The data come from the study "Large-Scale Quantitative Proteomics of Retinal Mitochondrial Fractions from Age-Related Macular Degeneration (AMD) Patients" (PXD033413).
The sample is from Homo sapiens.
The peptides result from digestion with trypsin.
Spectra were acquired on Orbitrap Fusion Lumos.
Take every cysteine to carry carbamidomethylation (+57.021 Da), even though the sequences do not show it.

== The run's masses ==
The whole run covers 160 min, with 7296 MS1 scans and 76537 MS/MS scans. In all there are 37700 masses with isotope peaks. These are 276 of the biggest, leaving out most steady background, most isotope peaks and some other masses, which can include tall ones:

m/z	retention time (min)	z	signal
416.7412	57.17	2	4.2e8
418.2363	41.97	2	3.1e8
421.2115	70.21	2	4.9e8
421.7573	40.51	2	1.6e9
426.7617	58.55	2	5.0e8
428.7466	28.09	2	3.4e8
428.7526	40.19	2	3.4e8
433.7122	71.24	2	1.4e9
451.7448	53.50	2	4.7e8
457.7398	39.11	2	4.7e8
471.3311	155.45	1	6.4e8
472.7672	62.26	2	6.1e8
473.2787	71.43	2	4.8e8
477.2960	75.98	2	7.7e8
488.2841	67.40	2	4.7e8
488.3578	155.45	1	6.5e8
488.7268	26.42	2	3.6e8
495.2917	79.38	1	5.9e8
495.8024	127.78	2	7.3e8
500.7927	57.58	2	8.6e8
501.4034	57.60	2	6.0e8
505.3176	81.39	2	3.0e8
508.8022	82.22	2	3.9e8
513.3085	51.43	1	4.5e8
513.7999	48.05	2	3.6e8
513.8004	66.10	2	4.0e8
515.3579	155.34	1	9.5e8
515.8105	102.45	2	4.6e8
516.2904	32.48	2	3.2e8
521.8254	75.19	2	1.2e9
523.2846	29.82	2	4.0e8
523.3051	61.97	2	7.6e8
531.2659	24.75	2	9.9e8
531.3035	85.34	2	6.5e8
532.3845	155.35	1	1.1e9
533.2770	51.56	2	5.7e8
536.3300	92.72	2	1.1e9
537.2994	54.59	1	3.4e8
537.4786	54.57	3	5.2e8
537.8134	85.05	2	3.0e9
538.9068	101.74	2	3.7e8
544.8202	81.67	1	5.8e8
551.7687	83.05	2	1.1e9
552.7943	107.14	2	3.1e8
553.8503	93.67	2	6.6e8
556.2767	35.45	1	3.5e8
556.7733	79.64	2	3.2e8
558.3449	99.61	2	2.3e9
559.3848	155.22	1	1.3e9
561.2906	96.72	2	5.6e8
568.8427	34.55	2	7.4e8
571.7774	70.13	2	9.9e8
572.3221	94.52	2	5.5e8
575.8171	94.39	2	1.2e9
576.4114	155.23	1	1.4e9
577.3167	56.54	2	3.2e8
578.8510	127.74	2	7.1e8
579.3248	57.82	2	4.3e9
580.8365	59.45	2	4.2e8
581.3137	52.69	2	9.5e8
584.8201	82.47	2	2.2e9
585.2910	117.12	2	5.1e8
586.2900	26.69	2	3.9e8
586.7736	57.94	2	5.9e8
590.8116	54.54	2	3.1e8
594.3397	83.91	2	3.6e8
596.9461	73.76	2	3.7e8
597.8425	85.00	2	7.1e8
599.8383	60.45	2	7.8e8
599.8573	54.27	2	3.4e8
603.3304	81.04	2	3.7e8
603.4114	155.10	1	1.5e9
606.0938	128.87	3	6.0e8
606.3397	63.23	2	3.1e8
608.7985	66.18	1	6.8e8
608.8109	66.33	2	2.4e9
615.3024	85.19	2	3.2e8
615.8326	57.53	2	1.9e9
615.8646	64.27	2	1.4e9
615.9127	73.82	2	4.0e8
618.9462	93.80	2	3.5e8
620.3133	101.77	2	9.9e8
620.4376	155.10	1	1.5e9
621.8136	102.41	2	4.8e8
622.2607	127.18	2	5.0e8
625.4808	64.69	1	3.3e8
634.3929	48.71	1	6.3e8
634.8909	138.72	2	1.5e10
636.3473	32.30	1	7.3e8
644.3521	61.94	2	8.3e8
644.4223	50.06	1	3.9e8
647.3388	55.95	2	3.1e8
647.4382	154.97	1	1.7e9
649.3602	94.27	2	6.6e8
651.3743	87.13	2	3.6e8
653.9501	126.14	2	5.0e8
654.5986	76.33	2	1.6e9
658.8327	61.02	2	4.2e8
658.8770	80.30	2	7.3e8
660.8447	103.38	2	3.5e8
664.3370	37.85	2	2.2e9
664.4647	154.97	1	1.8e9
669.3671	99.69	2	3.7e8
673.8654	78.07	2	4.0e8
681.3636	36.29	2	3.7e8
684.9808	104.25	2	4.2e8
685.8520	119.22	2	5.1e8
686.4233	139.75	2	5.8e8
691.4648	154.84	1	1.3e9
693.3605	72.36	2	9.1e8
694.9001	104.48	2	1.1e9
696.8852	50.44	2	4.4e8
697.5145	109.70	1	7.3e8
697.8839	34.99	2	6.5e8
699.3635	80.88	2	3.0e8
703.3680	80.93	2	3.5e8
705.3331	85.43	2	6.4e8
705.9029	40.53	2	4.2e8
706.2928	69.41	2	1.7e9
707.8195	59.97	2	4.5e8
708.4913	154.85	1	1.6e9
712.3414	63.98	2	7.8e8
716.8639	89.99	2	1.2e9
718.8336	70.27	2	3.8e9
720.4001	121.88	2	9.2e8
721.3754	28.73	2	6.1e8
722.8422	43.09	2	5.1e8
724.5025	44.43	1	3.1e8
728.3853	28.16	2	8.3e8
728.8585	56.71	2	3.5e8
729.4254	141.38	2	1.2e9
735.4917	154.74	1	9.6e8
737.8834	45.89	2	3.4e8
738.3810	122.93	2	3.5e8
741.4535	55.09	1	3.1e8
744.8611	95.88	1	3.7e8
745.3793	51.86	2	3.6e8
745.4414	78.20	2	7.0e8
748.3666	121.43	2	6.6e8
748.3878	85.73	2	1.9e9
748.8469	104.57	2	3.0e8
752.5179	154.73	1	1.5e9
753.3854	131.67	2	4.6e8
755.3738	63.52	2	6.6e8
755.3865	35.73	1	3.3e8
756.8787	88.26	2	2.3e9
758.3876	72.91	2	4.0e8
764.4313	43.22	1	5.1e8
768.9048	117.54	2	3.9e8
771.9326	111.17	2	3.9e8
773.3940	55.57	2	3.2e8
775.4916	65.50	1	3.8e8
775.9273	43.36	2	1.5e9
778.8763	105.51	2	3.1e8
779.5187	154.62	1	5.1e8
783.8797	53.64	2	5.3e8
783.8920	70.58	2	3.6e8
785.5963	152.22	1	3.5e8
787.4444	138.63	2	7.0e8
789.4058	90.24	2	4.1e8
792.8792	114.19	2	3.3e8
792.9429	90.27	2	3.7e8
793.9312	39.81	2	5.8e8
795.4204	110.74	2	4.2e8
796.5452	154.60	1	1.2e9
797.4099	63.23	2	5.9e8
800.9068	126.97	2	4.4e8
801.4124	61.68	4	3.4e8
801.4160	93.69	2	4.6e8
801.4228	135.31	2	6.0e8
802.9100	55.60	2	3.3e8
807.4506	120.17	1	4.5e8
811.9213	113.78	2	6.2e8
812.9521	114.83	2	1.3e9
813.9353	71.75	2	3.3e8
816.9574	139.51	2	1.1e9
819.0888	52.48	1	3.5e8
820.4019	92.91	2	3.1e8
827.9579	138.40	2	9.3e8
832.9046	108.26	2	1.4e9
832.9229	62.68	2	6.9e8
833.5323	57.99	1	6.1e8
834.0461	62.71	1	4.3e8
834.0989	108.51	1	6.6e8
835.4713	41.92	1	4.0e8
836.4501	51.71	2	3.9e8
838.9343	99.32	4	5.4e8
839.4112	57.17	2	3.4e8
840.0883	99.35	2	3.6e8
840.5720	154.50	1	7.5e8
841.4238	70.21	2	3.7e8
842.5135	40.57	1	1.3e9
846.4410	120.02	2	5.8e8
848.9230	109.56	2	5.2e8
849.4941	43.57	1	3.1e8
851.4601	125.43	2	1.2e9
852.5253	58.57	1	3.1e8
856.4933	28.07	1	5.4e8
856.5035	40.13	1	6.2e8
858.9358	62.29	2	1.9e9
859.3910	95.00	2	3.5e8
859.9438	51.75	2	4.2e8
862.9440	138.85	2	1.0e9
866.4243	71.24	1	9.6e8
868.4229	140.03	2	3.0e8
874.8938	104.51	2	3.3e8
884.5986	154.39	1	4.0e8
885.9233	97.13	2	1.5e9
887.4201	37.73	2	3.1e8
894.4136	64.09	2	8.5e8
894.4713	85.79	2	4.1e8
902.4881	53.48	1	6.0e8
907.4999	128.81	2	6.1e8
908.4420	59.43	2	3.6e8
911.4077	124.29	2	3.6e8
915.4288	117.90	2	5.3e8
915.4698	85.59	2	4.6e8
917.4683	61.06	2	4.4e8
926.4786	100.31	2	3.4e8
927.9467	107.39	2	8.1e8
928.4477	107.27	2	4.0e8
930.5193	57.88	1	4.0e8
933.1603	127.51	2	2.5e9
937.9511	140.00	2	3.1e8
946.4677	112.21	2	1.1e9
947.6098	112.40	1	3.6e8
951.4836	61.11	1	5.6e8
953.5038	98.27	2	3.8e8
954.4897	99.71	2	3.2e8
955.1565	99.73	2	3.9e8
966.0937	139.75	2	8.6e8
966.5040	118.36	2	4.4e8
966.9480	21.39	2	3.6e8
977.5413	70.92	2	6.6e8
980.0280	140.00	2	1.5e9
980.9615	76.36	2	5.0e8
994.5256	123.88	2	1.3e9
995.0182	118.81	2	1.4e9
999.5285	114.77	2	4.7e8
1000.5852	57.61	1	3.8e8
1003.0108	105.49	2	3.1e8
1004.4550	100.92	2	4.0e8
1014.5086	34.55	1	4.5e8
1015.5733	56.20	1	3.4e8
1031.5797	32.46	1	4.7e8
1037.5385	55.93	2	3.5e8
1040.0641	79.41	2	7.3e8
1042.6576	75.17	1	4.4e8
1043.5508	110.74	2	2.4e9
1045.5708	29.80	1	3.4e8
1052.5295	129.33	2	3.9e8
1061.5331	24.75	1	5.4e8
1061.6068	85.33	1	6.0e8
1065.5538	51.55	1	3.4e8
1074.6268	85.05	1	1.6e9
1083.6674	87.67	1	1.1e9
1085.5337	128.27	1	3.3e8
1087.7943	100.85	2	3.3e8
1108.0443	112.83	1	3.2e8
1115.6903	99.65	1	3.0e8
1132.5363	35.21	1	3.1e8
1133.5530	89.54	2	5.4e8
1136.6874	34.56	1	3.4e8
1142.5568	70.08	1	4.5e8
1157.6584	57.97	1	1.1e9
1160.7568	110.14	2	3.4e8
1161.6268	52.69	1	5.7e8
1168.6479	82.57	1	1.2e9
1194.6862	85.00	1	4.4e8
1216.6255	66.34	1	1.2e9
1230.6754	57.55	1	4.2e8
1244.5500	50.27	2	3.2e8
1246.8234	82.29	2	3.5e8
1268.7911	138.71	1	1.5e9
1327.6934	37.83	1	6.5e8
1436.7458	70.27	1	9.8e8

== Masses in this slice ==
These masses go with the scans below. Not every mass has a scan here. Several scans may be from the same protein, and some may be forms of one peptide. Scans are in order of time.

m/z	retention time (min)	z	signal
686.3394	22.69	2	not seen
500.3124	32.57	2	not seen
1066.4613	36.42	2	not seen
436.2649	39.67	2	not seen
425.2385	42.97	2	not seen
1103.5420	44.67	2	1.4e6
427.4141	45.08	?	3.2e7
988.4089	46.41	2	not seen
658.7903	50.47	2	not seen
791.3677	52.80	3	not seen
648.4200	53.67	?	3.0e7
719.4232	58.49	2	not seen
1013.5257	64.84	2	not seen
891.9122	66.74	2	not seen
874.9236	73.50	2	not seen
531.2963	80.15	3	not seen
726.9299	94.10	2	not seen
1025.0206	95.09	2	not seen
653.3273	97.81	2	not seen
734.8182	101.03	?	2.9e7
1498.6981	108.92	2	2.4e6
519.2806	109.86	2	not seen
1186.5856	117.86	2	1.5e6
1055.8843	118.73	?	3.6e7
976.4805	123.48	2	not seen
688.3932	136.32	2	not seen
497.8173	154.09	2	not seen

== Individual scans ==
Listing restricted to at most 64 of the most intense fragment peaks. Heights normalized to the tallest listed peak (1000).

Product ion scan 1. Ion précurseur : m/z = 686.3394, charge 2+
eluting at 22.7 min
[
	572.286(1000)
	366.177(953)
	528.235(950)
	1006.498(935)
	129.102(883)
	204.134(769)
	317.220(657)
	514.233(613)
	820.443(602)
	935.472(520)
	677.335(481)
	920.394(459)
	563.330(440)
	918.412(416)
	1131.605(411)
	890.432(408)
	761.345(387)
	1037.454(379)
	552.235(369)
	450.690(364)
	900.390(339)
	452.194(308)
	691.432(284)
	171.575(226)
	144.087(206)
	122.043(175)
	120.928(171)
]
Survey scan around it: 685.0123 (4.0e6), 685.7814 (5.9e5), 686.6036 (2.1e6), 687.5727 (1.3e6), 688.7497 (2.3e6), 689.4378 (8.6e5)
Marked peaks: 204.134 is y2 +GK, 317.220 is y3 +I, 820.443 is y8, 935.472 is y9 +D, 1006.498 is y10 +A, 572.286 is y11 2+ +H, 366.177 is b3 +DLH, 552.235 is b5 +AD, 918.412 is b9, 528.235 is b10 2+ +H, 129.102 is y1-H2O, 900.390 is b9-H2O, 1037.454 is b10-H2O, 677.335 is prec-H2O 2+
Assignment: DLHADHAASHIGK - almost certain, 99%
Protein: NADH dehydrogenase (ubiquinone) complex I, assembly factor 6 (NDUFAF6, Q330K2)

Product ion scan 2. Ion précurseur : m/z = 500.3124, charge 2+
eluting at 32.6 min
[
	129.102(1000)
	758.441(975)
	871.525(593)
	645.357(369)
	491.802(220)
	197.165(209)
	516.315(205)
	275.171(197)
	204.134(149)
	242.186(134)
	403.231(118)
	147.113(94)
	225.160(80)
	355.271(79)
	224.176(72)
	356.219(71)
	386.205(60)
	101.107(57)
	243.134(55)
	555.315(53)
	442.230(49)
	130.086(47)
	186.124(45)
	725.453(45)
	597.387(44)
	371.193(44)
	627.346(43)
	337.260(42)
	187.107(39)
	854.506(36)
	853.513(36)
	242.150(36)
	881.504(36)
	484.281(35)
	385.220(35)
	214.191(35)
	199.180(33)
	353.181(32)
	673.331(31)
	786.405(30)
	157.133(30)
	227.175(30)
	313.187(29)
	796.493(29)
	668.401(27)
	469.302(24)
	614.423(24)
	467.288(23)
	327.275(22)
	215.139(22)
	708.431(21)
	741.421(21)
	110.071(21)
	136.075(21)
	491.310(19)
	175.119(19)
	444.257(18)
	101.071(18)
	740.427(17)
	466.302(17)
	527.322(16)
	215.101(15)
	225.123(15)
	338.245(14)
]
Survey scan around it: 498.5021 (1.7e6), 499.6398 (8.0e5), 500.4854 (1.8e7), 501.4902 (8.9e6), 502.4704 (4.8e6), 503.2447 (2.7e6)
Marked peaks: 147.113 is y1 +K, 204.134 is y2 +G, 275.171 is y3 +A, 403.231 is y4 +Q, 516.315 is y5 +L, 645.357 is y6 +E, 758.441 is y7 +I, 871.525 is y8 +L, 242.186 is b2 +KL, 355.271 is b3 +I, 725.453 is b6 +ELQ, 796.493 is b7 +A, 853.513 is b8 +G, 129.102 is y1-H2O, 130.086 is y1-NH3, 186.124 is y2-H2O, 187.107 is y2-NH3, 385.220 is y4-H2O, 386.205 is y4-NH3, 627.346 is y6-H2O, 740.427 is y7-H2O, 741.421 is y7-NH3, 854.506 is y8-NH3, 224.176 is b2-H2O, 225.160 is b2-NH3, 337.260 is b3-H2O, 338.245 is b3-NH3, 466.302 is b4-H2O, 467.288 is b4-NH3, 708.431 is b6-NH3, 101.107 is a1, 214.191 is a2, 327.275 is a3, 491.310 is prec-H2O 2+, 491.802 is prec-NH3 2+, 199.180 is int. LI-CO, 215.139 is int. IE-CO, 225.123 is int. IE-H2O, 227.175 is int. LI, 242.150 is int. LQ, 243.134 is int. IE, 313.187 is int. LQA, 353.181 is int. ELQ-H2O, 356.219 is int. LIE, 371.193 is int. ELQ, 442.230 is int. ELQA, 469.302 is int. LIEL, 101.071 is Imm-Q
Assignment: KLIELQAGK - almost certain, 99%
Protein: Glucosidase 2 subunit beta (PRKCSH, P14314)

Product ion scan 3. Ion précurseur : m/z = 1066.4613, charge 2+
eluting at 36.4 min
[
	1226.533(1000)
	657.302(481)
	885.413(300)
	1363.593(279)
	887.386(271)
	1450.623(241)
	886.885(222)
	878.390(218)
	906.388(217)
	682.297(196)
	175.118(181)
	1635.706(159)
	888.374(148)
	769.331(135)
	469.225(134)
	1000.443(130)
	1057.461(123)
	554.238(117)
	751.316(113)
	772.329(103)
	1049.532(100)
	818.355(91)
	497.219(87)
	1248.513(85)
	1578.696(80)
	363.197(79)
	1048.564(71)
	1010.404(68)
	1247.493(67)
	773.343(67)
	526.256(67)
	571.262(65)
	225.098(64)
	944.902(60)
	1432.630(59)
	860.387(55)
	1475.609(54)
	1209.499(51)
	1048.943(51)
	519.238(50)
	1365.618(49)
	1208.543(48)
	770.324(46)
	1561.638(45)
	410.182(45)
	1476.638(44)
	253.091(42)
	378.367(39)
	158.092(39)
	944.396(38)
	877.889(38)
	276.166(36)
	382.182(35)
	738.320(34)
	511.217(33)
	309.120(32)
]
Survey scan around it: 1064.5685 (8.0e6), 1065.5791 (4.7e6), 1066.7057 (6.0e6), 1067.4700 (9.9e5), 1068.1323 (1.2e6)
Marked peaks: 175.118 is y1 +R, 276.166 is y2 +T, 363.197 is y3 +S, 526.256 is y4 +Y, 657.302 is y5 +M, 772.329 is y6 +D, 885.413 is y7 +I, 1000.443 is y8 +D, 1226.533 is y10 +PE, 1363.593 is y11 +H, 1450.623 is y12 +S, 1578.696 is y13 +Q, 1635.706 is y14 +G, 818.355 is y14 2+, 886.885 is y15 2+ +H, 944.396 is y16 2+ +D, 497.219 is b4, 554.238 is b5 +G, 682.297 is b6 +Q, 769.331 is b7 +S, 906.388 is b8 +H, 1475.609 is b13, 738.320 is b13 2+, 158.092 is y1-NH3, 1209.499 is y10-NH3, 751.316 is b7-H2O, 888.374 is b8-H2O, 469.225 is a4, 878.390 is a8, 1057.461 is prec-H2O 2+, 225.098 is int. SH, 253.091 is int. DH, 887.386 is y15 2+ isotope, 944.902 is y16 2+ isotope
Assignment: LMDHGQSHPEDIDMYSTR - almost certain, 99%
Protein: MICOS complex subunit MIC27 (APOOL, Q6UXV4)

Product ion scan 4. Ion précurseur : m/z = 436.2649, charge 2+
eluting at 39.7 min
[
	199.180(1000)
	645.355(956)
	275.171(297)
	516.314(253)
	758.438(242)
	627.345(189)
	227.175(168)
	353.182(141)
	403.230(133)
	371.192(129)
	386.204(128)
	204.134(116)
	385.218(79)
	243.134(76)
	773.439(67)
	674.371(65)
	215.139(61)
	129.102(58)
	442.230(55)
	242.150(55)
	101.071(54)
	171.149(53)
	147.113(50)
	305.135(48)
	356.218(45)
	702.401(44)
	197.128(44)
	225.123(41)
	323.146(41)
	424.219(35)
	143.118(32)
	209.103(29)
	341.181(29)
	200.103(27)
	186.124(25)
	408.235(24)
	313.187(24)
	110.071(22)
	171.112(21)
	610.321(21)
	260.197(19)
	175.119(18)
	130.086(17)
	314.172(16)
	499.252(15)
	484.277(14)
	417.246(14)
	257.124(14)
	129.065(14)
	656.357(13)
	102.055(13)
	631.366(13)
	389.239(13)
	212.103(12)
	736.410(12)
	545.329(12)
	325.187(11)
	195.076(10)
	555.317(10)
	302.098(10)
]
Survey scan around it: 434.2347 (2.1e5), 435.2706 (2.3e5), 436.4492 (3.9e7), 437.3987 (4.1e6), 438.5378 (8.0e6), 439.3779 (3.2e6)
Against scan 2, this peptide measures about 128.10 Da lighter. Recurring here: scan 2's y1, y2, y3, y4, y5, y6 and y7. Shifted by that mass: scan 2's b3 to 227.175 (b2 here).
Marked peaks: 147.113 is y1 +K, 204.134 is y2 +G, 275.171 is y3 +A, 403.230 is y4 +Q, 516.314 is y5 +L, 645.355 is y6 +E, 758.438 is y7 +I, 227.175 is b2 +LI, 356.218 is b3 +E, 129.102 is y1-H2O, 130.086 is y1-NH3, 186.124 is y2-H2O, 385.218 is y4-H2O, 386.204 is y4-NH3, 627.345 is y6-H2O, 199.180 is a2, 129.065 is int. AG, 200.103 is int. QA, 215.139 is int. IE-CO, 225.123 is int. IE-H2O, 242.150 is int. LQ, 243.134 is int. IE, 257.124 is int. QAG, 313.187 is int. LQA, 353.182 is int. ELQ-H2O, 371.192 is int. ELQ, 442.230 is int. ELQA, 484.277 is int. IELQ, 101.071 is Imm-Q, 102.055 is Imm-E
Assignment: LIELQAGK - almost certain, 99%
Protein: Glucosidase 2 subunit beta (PRKCSH, P14314)

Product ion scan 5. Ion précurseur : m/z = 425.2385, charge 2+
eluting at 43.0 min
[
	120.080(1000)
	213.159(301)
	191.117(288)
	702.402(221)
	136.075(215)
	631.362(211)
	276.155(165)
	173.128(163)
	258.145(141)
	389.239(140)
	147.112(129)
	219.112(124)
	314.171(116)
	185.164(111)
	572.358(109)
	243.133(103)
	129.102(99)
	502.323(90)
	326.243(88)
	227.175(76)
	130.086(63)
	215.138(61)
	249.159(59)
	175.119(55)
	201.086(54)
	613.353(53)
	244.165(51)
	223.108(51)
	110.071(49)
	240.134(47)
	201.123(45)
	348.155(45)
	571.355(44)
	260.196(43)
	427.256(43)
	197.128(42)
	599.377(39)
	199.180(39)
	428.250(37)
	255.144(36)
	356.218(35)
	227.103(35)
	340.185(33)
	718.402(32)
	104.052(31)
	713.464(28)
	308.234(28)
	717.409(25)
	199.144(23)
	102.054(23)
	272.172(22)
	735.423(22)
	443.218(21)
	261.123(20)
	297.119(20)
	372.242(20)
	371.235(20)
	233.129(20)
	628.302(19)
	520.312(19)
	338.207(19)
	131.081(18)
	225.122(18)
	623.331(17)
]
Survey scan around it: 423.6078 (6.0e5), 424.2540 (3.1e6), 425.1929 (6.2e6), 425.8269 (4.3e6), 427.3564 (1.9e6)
Marked peaks: 147.112 is y1 +K, 276.155 is y2 +E, 389.239 is y3 +I, 502.323 is y4 +I, 631.362 is y5 +E, 702.402 is y6 +A, 219.112 is b2 +FA, 348.155 is b3 +E, 129.102 is y1-H2O, 130.086 is y1-NH3, 258.145 is y2-H2O, 613.353 is y5-H2O, 191.117 is a2, 199.180 is int. II-CO, 201.086 is int. AE, 215.138 is int. EI-CO, 225.122 is int. EI-H2O, 227.175 is int. II, 243.133 is int. EI, 314.171 is int. AEI, 338.207 is int. EII-H2O, 356.218 is int. EII, 427.256 is int. AEII, 102.054 is Imm-E, 120.080 is Imm-F
Assignment: FAEIIEK - almost certain, 99%
Protein: Cytosol aminopeptidase (LAP3, P28838)

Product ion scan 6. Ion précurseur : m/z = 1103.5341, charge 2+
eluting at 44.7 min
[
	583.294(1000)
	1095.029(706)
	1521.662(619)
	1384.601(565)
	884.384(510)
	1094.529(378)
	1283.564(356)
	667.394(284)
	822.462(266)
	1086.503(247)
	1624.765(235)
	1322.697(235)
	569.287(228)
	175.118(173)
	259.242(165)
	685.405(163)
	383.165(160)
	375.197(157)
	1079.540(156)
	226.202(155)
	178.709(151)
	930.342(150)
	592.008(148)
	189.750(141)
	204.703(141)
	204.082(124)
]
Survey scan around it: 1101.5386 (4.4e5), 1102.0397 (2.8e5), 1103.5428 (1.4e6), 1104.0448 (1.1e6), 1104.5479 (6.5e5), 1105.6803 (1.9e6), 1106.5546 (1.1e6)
Marked peaks: 175.118 is y1 +R, 375.197 is y3 +AE, 583.294 is y5 +HA, 884.384 is y8 +GED, 1283.564 is y12, 1384.601 is y13 +T, 1521.662 is y14 +H, 685.405 is b6, 822.462 is b7 +H, 1322.697 is b12, 667.394 is b6-H2O, 1094.529 is prec-H2O 2+, 1095.029 is prec-NH3 2+
Assignment: KGWLSLHTGNLDGEDHAAER - highly likely, 90%
Protein: Small ribosomal subunit protein uS3m (MRPS24, Q96EL2)

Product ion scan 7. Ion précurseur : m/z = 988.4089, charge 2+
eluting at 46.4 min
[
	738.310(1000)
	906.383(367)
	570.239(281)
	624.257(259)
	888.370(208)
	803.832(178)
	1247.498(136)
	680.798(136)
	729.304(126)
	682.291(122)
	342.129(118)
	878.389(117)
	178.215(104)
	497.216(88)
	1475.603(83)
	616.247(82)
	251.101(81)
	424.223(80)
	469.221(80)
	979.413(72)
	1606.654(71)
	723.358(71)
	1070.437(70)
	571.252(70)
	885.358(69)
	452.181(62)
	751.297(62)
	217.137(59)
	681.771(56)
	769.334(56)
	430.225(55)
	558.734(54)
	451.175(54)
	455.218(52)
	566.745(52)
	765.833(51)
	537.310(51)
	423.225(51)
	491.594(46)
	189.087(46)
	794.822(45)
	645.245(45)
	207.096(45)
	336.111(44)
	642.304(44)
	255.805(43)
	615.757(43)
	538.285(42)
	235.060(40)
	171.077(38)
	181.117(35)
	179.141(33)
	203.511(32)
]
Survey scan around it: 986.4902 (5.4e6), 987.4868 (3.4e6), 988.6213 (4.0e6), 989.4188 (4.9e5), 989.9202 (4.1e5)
Compared with scan 3, this peptide measures about 156.10 Da lighter. Shared peaks include that scan's b4, b6, b7, b8, b13 and b13 2+. Moved by the same mass: scan 3's y3 to 207.096 (y2 here), y7 to 729.304 (y6 here), y10 to 1070.437 (y9 here).
Marked peaks: 207.096 is y2 +ST, 729.304 is y6, 1070.437 is y9 +PED, 497.216 is b4, 682.291 is b6 +GQ, 769.334 is b7 +S, 906.383 is b8 +H, 566.745 is b10 2+ +PE, 1247.498 is b11 +D, 624.257 is b11 2+, 680.798 is b12 2+ +I, 1475.603 is b13 +D, 738.310 is b13 2+, 1606.654 is b14 +M, 803.832 is b14 2+, 885.358 is b15 2+ +Y, 189.087 is y2-H2O, 888.370 is b8-H2O, 794.822 is b14-H2O 2+, 217.137 is a2, 469.221 is a4, 878.389 is a8, 979.413 is prec-H2O 2+, 251.101 is int. YS, 342.129 is int. PED, 570.239 is int. PEDID
Assignment: LMDHGQSHPEDIDMYST - almost certain, 99%
Protein: MICOS complex subunit MIC27 (APOOL, Q6UXV4)

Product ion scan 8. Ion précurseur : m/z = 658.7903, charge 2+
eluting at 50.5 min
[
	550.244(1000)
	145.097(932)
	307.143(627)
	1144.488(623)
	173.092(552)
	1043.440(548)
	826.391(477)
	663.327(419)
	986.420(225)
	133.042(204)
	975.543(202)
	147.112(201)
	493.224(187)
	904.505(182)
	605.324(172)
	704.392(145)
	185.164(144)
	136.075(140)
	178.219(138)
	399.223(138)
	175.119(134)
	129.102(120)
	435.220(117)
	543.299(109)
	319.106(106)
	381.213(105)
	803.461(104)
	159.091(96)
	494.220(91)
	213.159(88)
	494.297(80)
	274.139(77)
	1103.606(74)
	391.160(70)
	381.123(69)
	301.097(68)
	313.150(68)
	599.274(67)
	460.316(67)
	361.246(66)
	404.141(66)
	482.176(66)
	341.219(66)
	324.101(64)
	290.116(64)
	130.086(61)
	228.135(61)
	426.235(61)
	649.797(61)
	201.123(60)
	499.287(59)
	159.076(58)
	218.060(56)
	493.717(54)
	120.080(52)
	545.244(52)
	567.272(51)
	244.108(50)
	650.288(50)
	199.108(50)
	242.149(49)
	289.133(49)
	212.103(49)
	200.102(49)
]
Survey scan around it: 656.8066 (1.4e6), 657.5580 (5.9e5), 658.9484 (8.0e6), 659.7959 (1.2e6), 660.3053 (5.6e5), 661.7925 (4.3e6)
Marked peaks: 147.112 is y1 +K, 307.143 is y2 +C, 493.224 is y3 +W, 550.244 is y4 +G, 663.327 is y5 +I, 826.391 is y6 +Y, 986.420 is y7 +C, 493.717 is y7 2+, 1043.440 is y8 +G, 1144.488 is y9 +T, 173.092 is b2 +TA, 274.139 is b3 +T, 129.102 is y1-H2O, 130.086 is y1-NH3, 289.133 is y2-H2O, 290.116 is y2-NH3, 313.150 is b4-H2O, 145.097 is a2, 159.076 is int. TG, 218.060 is int. GC, 244.108 is int. GW, 301.097 is int. TGC-H2O, 319.106 is int. TGC, 324.101 is int. CY, 381.123 is int. GCY, 404.141 is int. GWC, 133.042 is Imm-C(cam), 136.075 is Imm-Y, 159.091 is Imm-W
Assignment: TATGCYIGWCK - almost certain, 99%
Protein: MICOS complex subunit MIC27 (APOOL, Q6UXV4)
Likely also present: VLQATVVAVGSGSK (2+), giving 213.159 is b2, 341.219 is b3, 435.220 is y5, 605.324 is y7, 704.392 is y8, 803.461 is y9, 904.505 is y10, 975.543 is y11, 1103.606 is y12

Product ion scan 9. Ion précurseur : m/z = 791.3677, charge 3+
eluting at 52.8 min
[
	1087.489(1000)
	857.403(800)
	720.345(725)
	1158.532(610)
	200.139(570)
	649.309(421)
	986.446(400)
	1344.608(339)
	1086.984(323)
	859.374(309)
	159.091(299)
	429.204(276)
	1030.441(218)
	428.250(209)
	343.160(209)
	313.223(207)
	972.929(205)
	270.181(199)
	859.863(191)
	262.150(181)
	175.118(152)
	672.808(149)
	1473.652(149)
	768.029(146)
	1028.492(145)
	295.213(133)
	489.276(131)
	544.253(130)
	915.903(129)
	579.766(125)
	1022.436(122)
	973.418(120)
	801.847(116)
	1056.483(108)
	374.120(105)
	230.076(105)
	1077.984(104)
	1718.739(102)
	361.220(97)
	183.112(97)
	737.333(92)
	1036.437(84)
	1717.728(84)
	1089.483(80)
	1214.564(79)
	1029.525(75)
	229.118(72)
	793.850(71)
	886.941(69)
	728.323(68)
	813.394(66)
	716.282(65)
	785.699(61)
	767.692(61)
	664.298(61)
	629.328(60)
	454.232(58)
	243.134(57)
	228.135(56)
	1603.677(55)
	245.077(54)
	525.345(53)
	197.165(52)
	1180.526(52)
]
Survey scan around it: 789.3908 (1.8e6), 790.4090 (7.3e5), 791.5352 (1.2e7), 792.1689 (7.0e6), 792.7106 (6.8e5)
Marked peaks: 175.118 is y1 +R, 262.150 is y2 +S, 361.220 is y3 +V, 489.276 is y4 +Q, 649.309 is y5 +C, 720.345 is y6 +A, 857.403 is y7 +H, 429.204 is y7 2+, 986.446 is y8 +E, 1087.489 is y9 +T, 544.253 is y9 2+, 1158.532 is y10 +A, 579.766 is y10 2+, 1344.608 is y11 +W, 672.808 is y11 2+, 1473.652 is y12 +E, 737.333 is y12 2+, 801.847 is y13 2+ +E, 1717.728 is y14 +D, 915.903 is y15 2+ +L, 972.929 is y16 2+ +N, 1030.441 is y17 2+ +D, 1086.984 is y18 2+ +L, 767.692 is y19 3+ +K, 200.139 is b2 +AK, 313.223 is b3 +L, 428.250 is b4 +D, 1028.492 is b9, 1214.564 is b10 +W, 664.298 is y11-NH3 2+, 728.323 is y12-H2O 2+, 1077.984 is y18-H2O 2+, 183.112 is b2-NH3, 295.213 is b3-H2O, 785.699 is prec-NH3 3+, 228.135 is int. NL, 229.118 is int. LD, 230.076 is int. DN, 245.077 is int. DE, 343.160 is int. LDN, 374.120 is int. DEE, 159.091 is Imm-W, 768.029 is y19 3+ isotope, 1718.739 is y14 isotope
Assignment: AKLDNLDEEWATEHACQVSR - almost certain, 99%
Protein: Protein odr-4 homolog (ODR4, Q5SWX8)

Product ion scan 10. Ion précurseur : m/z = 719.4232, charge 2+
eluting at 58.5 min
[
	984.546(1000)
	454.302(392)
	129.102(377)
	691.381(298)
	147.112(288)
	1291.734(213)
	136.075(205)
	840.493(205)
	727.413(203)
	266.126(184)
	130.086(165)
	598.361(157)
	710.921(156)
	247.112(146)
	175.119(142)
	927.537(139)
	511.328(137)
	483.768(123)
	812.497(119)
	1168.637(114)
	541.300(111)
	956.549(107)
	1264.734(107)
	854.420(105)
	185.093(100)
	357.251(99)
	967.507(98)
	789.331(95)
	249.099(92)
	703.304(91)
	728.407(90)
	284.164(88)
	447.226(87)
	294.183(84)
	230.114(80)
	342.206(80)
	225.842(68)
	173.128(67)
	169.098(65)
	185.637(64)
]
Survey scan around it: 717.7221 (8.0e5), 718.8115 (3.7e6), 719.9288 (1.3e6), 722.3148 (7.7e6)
Marked peaks: 147.112 is y1 +K, 357.251 is y3 +PL, 454.302 is y4 +P, 511.328 is y5 +G, 598.361 is y6 +S, 1168.637 is y11, 727.413 is b6, 840.493 is b7 +I, 927.537 is b8 +S, 984.546 is b9 +G, 541.300 is b10 2+ +P, 1291.734 is b12 +PL, 129.102 is y1-H2O, 130.086 is y1-NH3, 967.507 is b9-NH3, 483.768 is b9-H2O 2+, 812.497 is a7, 956.549 is a9, 710.921 is prec-NH3 2+
Assignment: LRETLNISGPPLK - almost certain, 99%
Protein: Cytosol aminopeptidase (LAP3, P28838)

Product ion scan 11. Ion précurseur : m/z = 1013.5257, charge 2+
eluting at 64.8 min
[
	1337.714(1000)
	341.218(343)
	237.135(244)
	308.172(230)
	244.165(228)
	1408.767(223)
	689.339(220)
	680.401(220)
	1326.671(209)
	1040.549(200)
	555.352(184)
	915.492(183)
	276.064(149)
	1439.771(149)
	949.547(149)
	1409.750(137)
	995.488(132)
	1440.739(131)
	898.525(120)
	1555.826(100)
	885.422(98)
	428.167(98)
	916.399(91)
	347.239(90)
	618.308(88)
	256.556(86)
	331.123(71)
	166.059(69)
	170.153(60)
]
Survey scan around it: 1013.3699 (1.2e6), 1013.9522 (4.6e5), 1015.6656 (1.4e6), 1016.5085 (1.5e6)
Marked peaks: 1040.549 is y11, 1337.714 is y14 +PVT, 1408.767 is y15 +A, 1555.826 is y16 +F, 237.135 is b2 +VH, 308.172 is b3 +A, 618.308 is b5 +YF, 689.339 is b6 +A
Assignment: VHAYFAPVTPPTAVAGSGQR - highly likely, 90%
Protein: F-box/LRR-repeat protein 2 (FBXL2, Q9UKC9)

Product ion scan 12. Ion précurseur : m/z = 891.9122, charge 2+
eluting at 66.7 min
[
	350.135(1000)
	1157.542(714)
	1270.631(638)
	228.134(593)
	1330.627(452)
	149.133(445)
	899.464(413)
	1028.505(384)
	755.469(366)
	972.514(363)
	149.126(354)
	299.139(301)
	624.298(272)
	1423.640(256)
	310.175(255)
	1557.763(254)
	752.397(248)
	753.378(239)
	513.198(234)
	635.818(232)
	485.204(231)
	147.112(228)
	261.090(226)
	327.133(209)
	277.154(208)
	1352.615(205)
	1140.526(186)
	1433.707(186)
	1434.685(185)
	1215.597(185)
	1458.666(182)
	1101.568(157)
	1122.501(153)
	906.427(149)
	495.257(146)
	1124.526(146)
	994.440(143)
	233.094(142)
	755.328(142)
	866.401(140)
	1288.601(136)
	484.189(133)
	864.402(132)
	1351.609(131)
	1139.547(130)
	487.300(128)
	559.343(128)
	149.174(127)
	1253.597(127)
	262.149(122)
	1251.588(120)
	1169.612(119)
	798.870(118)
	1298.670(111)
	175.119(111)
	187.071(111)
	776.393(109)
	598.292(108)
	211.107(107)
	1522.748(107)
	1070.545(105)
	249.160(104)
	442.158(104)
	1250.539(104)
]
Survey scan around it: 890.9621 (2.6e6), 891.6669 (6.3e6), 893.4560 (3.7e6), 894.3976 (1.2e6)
Marked peaks: 147.112 is y1 +K, 310.175 is y2 +Y, 495.257 is y4 +NA, 624.298 is y5 +E, 752.397 is y6 +K, 899.464 is y7 +F, 1028.505 is y8 +E, 1157.542 is y9 +E, 1270.631 is y10 +L, 635.818 is y10 2+, 1433.707 is y11 +Y, 187.071 is b2 +AD, 350.135 is b3 +Y, 513.198 is b4 +Y, 755.328 is b6 +LE, 1139.547 is y9-H2O, 1140.526 is y9-NH3, 1253.597 is y10-NH3, 485.204 is a4, 249.160 is int. YL-CO, 277.154 is int. YL, 299.139 is int. YY-CO, 327.133 is int. YY, 442.158 is int. DYY
Assignment: ADYYLEEFKENAYK - almost certain, 99%
Protein: Protein-L-isoaspartate O-methyltransferase domain-containing protein 2 (PCMTD2, Q9NV79)

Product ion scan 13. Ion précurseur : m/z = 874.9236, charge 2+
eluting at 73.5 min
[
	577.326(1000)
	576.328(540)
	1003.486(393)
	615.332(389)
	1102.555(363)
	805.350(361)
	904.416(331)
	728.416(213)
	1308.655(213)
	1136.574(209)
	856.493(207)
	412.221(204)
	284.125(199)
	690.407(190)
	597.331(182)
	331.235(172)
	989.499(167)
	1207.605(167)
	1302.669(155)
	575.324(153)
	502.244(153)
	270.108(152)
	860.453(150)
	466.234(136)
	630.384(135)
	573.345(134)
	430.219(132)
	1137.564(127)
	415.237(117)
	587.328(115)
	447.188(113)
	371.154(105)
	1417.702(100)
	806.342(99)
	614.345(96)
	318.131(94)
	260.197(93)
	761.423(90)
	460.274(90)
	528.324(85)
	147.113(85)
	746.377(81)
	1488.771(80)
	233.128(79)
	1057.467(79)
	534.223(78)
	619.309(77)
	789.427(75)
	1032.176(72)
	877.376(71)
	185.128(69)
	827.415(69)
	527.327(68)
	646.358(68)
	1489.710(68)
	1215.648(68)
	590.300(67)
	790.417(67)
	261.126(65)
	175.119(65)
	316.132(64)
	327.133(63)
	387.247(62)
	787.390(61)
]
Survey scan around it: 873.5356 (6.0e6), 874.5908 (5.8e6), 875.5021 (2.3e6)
Marked peaks: 175.119 is y1 +R, 805.350 is y7, 904.416 is y8 +V, 1003.486 is y9 +V, 502.244 is y9 2+, 1102.555 is y10 +V, 1215.648 is y11 +I, 1302.669 is y12 +S, 1417.702 is y13 +N[Deamidated], 261.126 is b2 +YP, 447.188 is b4 +AN[Deamidated], 534.223 is b5 +S, 746.377 is b7 +IV, 318.131 is y2-NH3, 233.128 is a2, 284.125 is int. PAN[Deamidated]
Assignment: YPAN[Deamidated]SIVVVGGCPVCR - almost certain, 99%
Protein: Membrane protein BRI3 (BRI3, O95415)

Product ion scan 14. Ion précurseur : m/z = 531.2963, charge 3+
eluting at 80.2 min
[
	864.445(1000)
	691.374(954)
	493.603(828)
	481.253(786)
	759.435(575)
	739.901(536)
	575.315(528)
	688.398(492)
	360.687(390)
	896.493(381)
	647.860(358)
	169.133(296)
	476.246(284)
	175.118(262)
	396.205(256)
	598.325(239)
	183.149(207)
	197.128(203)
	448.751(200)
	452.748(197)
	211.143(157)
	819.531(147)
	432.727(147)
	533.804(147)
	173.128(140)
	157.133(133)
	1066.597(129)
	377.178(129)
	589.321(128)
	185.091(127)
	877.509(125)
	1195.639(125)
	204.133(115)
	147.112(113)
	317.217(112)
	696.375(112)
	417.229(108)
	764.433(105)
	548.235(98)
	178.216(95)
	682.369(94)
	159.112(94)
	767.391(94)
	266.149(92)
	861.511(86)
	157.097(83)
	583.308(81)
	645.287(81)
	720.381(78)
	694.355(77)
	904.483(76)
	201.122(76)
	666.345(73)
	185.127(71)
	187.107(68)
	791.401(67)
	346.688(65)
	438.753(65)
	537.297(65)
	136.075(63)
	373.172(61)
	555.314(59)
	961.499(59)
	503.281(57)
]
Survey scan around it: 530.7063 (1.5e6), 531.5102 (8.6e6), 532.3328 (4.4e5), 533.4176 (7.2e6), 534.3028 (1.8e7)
Marked peaks: 175.118 is y1 +R, 377.178 is y3 +SD, 476.246 is y4 +V, 575.315 is y5 +V, 688.398 is y6 +I, 759.435 is y7 +A, 896.493 is y8 +H, 448.751 is y8 2+, 1066.597 is y10 +GL, 533.804 is y10 2+, 1195.639 is y11 +E, 598.325 is y11 2+, 647.860 is y12 2+ +V, 691.374 is y13 2+ +S, 739.901 is y14 2+ +P, 493.603 is y14 3+, 211.143 is b2 +LP, 583.308 is b6, 417.229 is b8 2+ +LH, 904.483 is b9 +A, 452.748 is b9 2+, 589.321 is y11-H2O 2+, 682.369 is y13-H2O 2+, 183.149 is a2, 555.314 is a6, 157.097 is int. PS-CO, 157.133 is int. AI-CO, 159.112 is int. SV-CO, 185.091 is int. PS, 185.127 is int. AI, 187.107 is int. SV, 373.172 is int. SVEG
Assignment: LPSVEGLHAIVVSDR - almost certain, 99%
Protein: Ragulator complex protein LAMTOR3 (LAMTOR3, Q9UHA4)

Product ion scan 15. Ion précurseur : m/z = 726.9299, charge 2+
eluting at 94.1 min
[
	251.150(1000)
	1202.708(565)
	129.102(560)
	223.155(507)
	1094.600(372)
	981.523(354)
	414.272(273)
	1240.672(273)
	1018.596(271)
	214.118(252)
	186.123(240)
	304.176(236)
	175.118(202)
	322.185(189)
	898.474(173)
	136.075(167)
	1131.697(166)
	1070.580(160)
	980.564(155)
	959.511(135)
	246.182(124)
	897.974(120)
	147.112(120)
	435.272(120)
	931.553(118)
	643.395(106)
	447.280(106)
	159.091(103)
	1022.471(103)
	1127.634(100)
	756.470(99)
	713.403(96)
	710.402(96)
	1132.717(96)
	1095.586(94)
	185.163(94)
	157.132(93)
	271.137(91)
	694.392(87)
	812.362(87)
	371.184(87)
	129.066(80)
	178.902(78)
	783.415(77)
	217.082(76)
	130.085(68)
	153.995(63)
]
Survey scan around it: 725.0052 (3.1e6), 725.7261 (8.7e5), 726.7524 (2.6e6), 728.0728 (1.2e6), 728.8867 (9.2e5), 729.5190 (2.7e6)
Marked peaks: 147.112 is y1 +K, 246.182 is y2 +V, 931.553 is y9, 1018.596 is y10 +S, 1131.697 is y11 +L, 1202.708 is y12 +A, 251.150 is b2 +HL, 322.185 is b3 +A, 435.272 is b4 +L, 981.523 is b10, 1094.600 is b11 +I, 129.102 is y1-H2O, 130.085 is y1-NH3, 304.176 is b3-H2O, 223.155 is a2
Assignment: HLALSGPTFGIIVK - almost certain, 99%
Protein: Polyamine-transporting ATPase 13A2 (ATP13A2, Q9NQ11)

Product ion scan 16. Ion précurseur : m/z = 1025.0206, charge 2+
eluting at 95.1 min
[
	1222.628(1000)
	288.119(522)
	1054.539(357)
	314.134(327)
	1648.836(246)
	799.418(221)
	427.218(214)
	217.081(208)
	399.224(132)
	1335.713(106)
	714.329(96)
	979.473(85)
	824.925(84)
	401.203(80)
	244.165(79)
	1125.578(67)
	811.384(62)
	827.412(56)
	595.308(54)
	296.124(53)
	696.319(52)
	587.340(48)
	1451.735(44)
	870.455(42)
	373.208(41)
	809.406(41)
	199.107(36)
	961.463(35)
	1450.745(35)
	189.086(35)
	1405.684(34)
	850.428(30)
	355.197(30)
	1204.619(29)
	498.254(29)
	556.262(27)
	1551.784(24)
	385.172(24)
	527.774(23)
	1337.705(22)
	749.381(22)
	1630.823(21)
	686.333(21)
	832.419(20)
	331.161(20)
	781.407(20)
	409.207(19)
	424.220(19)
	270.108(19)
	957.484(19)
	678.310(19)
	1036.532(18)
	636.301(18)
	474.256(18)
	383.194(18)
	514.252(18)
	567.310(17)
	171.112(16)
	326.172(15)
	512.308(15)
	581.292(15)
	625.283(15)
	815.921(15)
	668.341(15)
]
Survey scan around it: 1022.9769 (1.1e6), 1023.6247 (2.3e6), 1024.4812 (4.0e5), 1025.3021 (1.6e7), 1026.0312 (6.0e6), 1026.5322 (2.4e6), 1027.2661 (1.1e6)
Marked peaks: 244.165 is y2 +PK, 373.208 is y3 +E, 474.256 is y4 +T, 587.340 is y5 +L, 799.418 is y7 +PD, 870.455 is y8 +A, 957.484 is y9 +S, 1054.539 is y10 +P, 527.774 is y10 2+, 1125.578 is y11 +A, 1222.628 is y12 +P, 1335.713 is y13 +L, 1450.745 is y14 +D, 1551.784 is y15 +T, 1648.836 is y16 +P, 824.925 is y16 2+, 217.081 is b2 +SE, 288.119 is b3 +A, 401.203 is b4 +L, 498.254 is b5 +P, 714.329 is b7 +TD, 827.412 is b8 +L, 355.197 is y3-H2O, 781.407 is y7-H2O, 1036.532 is y10-H2O, 1204.619 is y12-H2O, 1630.823 is y16-H2O, 815.921 is y16-H2O 2+, 270.108 is b3-H2O, 383.194 is b4-H2O, 581.292 is b6-H2O, 696.319 is b7-H2O, 809.406 is b8-H2O, 189.086 is a2, 686.333 is a7, 171.112 is int. PT-CO, 199.107 is int. PT, 296.124 is int. PTD-H2O, 314.134 is int. PTD, 326.172 is int. DLP, 424.220 is int. PAPSA, 427.218 is int. LPTD, 556.262 is int. PDLTE, 595.308 is int. PTDLPA
Assignment: SEALPTDLPAPSAPDLTEPK - almost certain, 99%
Protein: Glucosidase 2 subunit beta (PRKCSH, P14314)

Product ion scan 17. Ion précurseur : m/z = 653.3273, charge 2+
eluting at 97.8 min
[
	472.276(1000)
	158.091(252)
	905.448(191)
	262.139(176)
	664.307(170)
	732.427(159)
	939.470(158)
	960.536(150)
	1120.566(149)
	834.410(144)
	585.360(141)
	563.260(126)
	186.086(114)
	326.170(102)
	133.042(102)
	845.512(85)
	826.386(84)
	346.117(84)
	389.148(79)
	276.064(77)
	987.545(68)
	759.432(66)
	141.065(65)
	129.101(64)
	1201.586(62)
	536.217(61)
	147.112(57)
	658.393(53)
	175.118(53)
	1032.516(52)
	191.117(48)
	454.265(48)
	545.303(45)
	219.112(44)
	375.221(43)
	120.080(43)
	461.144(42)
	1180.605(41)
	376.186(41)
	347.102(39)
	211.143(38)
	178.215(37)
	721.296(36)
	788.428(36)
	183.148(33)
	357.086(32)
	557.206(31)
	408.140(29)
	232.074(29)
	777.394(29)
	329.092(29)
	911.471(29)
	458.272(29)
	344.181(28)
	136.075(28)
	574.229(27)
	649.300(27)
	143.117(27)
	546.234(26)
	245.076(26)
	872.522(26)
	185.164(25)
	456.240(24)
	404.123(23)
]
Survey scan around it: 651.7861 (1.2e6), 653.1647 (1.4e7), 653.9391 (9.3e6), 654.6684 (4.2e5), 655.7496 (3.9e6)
Marked peaks: 147.112 is y1 +K, 262.139 is y2 +D, 375.221 is y3 +L, 472.276 is y4 +P, 585.360 is y5 +I, 732.427 is y6 +F, 845.512 is y7 +L, 960.536 is y8 +D, 1120.566 is y9 +C, 186.086 is b2 +NA, 346.117 is b3 +C, 461.144 is b4 +D, 574.229 is b5 +L, 721.296 is b6 +F, 129.101 is y1-H2O, 454.265 is y4-H2O, 329.092 is b3-NH3, 557.206 is b5-NH3, 158.091 is a2, 546.234 is a5, 183.148 is int. IP-CO, 211.143 is int. IP, 232.074 is int. AC, 276.064 is int. CD, 326.170 is int. PLD, 347.102 is int. ACD, 376.186 is int. DLF, 389.148 is int. CDL, 536.217 is int. CDLF, 120.080 is Imm-F, 133.042 is Imm-C(cam)
Assignment: NACDLFIPLDK - almost certain, 99%
Protein: Peroxisomal membrane protein 11B (PEX11B, O96011)

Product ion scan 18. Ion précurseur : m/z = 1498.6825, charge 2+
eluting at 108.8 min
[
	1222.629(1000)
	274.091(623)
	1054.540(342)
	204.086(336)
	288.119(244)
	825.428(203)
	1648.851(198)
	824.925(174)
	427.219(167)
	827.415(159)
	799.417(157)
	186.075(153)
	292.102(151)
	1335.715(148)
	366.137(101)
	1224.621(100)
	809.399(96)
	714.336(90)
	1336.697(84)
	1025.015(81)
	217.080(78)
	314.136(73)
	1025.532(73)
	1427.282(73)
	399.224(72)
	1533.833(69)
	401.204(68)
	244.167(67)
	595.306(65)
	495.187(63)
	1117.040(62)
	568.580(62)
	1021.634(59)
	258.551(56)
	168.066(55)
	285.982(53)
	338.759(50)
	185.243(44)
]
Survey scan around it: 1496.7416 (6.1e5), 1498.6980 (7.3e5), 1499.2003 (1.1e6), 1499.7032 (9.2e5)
Marked peaks: 244.167 is y2 +PK, 799.417 is y7, 1054.540 is y10 +PSA, 1222.629 is y12 +PA, 1335.715 is y13 +L, 1648.851 is y16 +PTD, 824.925 is y16 2+, 217.080 is b2 +SE, 288.119 is b3 +A, 401.204 is b4 +L, 714.336 is b7 +PTD, 827.415 is b8 +L, 809.399 is b8-H2O, 168.066 is oxonium HexNAc-2H2O, 186.075 is oxonium HexNAc-H2O, 204.086 is oxonium HexNAc, 274.091 is oxonium NeuAc-H2O, 292.102 is oxonium NeuAc, 366.137 is oxonium HexHexNAc, 1025.015 is Y0 2+, 314.136 is int. PTD, 427.219 is int. LPTD, 595.306 is int. PTDLPA, 825.428 is y16 2+ isotope
Assignment: SEALPTDLPAPSAPDLTEPK plus O-linked sugar of composition HexNAc1Hex1NeuAc2 (+947.323 Da), site not determined - highly likely, 90%
Protein: Glucosidase 2 subunit beta (PRKCSH, P14314)

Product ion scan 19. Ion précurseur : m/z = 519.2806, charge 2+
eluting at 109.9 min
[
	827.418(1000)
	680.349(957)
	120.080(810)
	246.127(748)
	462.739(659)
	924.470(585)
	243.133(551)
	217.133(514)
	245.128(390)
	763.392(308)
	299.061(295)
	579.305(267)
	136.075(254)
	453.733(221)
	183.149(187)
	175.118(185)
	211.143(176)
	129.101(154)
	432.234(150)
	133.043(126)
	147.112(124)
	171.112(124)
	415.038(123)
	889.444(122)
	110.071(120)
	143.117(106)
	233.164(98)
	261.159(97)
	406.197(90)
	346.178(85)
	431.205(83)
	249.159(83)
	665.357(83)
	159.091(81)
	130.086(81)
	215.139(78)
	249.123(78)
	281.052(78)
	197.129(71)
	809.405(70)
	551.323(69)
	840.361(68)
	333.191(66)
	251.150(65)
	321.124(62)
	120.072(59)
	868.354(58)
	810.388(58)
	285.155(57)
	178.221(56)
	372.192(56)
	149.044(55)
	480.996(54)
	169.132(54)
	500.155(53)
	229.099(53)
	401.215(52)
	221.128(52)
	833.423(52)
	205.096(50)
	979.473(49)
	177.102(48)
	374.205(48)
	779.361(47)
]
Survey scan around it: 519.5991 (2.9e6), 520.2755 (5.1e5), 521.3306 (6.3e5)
Marked peaks: 175.118 is y1 +R, 432.234 is y3 +WA, 579.305 is y4 +F, 680.349 is y5 +T, 827.418 is y6 +F, 924.470 is y7 +P, 462.739 is y7 2+, 211.143 is b2 +IP, 809.405 is y6-H2O, 810.388 is y6-NH3, 453.733 is y7-H2O 2+, 183.149 is a2, 217.133 is int. PF-CO, 221.128 is int. FT-CO, 245.128 is int. PF, 249.123 is int. FT, 346.178 is int. PFT, 120.080 is Imm-F, 159.091 is Imm-W
Assignment: IPFTFWAR - almost certain, 99%
Protein: Melanoma-associated antigen D1 (MAGED1, Q9Y5V3)

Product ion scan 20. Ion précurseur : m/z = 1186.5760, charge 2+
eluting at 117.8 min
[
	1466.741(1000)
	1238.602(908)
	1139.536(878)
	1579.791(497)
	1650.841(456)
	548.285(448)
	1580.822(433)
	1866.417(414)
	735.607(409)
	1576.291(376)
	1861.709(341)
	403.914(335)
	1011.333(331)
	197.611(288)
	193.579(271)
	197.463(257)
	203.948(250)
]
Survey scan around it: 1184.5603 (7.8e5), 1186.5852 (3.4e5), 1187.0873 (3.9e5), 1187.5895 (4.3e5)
Marked peaks: 548.285 is y5, 1139.536 is y10, 1238.602 is y11 +V, 1466.741 is y13 +DI, 1579.791 is y14 +L, 1650.841 is y15 +A
Assignment: NTYNQTALDIVNQFTTSQASR - highly likely, 90%
Protein: Caskin-2 (CASKIN2, Q8WXE0)

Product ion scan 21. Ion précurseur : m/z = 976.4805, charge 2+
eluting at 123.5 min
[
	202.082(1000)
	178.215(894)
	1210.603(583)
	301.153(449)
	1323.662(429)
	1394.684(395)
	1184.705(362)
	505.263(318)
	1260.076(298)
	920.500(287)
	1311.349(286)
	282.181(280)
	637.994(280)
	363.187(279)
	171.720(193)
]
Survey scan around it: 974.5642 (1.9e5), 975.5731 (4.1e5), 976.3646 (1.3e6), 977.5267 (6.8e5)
Marked peaks: 363.187 is y3 +SEK, 505.263 is y5 +AA, 1210.603 is y11, 1323.662 is y12 +L, 202.082 is b2 +SN, 301.153 is b3 +V
Assignment: SNVEQALNTFTEIAASEK - highly likely, 90%
Protein: Tetratricopeptide repeat protein 21B (TTC21B, Q7Z4L5)

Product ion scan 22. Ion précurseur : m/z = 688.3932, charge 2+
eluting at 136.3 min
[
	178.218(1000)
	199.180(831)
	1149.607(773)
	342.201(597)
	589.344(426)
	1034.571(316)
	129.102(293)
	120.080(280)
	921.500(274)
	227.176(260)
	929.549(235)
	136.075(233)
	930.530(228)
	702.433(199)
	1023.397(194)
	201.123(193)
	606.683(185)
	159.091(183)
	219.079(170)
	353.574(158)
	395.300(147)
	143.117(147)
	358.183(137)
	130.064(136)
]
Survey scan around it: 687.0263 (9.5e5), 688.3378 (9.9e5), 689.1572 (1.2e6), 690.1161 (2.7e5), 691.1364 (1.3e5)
Marked peaks: 921.500 is y8, 1034.571 is y9 +L, 1149.607 is y10 +D, 227.176 is b2 +IL, 342.201 is b3 +D, 129.102 is y1-H2O, 201.123 is y2-NH3, 199.180 is a2, 120.080 is Imm-F
Assignment: ILDLSNFEILAK - highly likely, 90%
Protein: Dual E2 ubiquitin-conjugating enzyme/E3 ubiquitin-protein ligase BIRC6 (BIRC6, Q9NR09)

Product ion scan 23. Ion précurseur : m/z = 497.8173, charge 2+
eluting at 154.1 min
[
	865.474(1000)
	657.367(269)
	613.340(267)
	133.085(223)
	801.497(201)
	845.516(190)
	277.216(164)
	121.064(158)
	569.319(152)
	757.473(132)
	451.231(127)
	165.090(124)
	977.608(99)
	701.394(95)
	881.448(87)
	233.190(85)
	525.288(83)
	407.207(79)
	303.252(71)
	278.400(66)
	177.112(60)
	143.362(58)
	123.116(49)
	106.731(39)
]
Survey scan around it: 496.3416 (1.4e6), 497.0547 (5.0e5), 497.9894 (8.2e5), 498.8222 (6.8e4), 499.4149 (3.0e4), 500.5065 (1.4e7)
Marked peaks: 569.319 is y5
Assignment: ILAKVEPPK - about even, 55%
Protein: Dual E2 ubiquitin-conjugating enzyme/E3 ubiquitin-protein ligase BIRC6 (BIRC6, Q9NR09), if the peptide is right

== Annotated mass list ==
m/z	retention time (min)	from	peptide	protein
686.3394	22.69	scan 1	DLHADHAASHIGK	NDUFAF6
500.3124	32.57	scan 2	KLIELQAGK	PRKCSH
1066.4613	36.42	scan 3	LMDHGQSHPEDIDMYSTR	APOOL
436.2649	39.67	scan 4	LIELQAGK	PRKCSH
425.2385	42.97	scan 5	FAEIIEK	LAP3
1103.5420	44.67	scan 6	KGWLSLHTGNLDGEDHAAER	MRPS24
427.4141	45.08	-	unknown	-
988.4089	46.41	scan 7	LMDHGQSHPEDIDMYST	APOOL
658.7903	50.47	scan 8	TATGCYIGWCK	APOOL
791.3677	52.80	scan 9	AKLDNLDEEWATEHACQVSR	ODR4
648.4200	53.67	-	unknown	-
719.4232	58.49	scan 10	LRETLNISGPPLK	LAP3
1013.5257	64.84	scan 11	VHAYFAPVTPPTAVAGSGQR	FBXL2
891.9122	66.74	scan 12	ADYYLEEFKENAYK	PCMTD2
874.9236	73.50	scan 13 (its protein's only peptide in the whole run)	YPAN[Deamidated]SIVVVGGCPVCR	BRI3 (rests on one peptide)
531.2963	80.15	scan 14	LPSVEGLHAIVVSDR	LAMTOR3
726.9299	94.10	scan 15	HLALSGPTFGIIVK	ATP13A2
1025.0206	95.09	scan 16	SEALPTDLPAPSAPDLTEPK	PRKCSH
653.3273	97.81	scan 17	NACDLFIPLDK	PEX11B
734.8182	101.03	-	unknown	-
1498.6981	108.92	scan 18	SEALPTDLPAPSAPDLTEPK plus O-linked sugar of composition HexNAc1Hex1NeuAc2 (+947.323 Da), site not determined	PRKCSH
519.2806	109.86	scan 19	IPFTFWAR	MAGED1
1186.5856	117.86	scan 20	NTYNQTALDIVNQFTTSQASR	CASKIN2
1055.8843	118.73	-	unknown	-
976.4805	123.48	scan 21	SNVEQALNTFTEIAASEK	TTC21B
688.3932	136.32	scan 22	ILDLSNFEILAK	BIRC6
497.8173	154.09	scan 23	ILAKVEPPK (uncertain)	BIRC6, if the peptide is right

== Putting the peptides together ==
- Scans 2, 4, 16 and 18: 3 peptides of Glucosidase 2 subunit beta (PRKCSH, P14314). These scans cover residues 158-166 and 282-301 of its 528 residues.
- Scans 3, 7 and 8: 3 peptides of MICOS complex subunit MIC27 (APOOL, Q6UXV4). These scans cover residues 70-80 and 250-267 of its 268 residues.
- Scans 5 and 10: 2 peptides of Cytosol aminopeptidase (LAP3, P28838). These scans cover residues 67-79 and 215-221 of its 519 residues.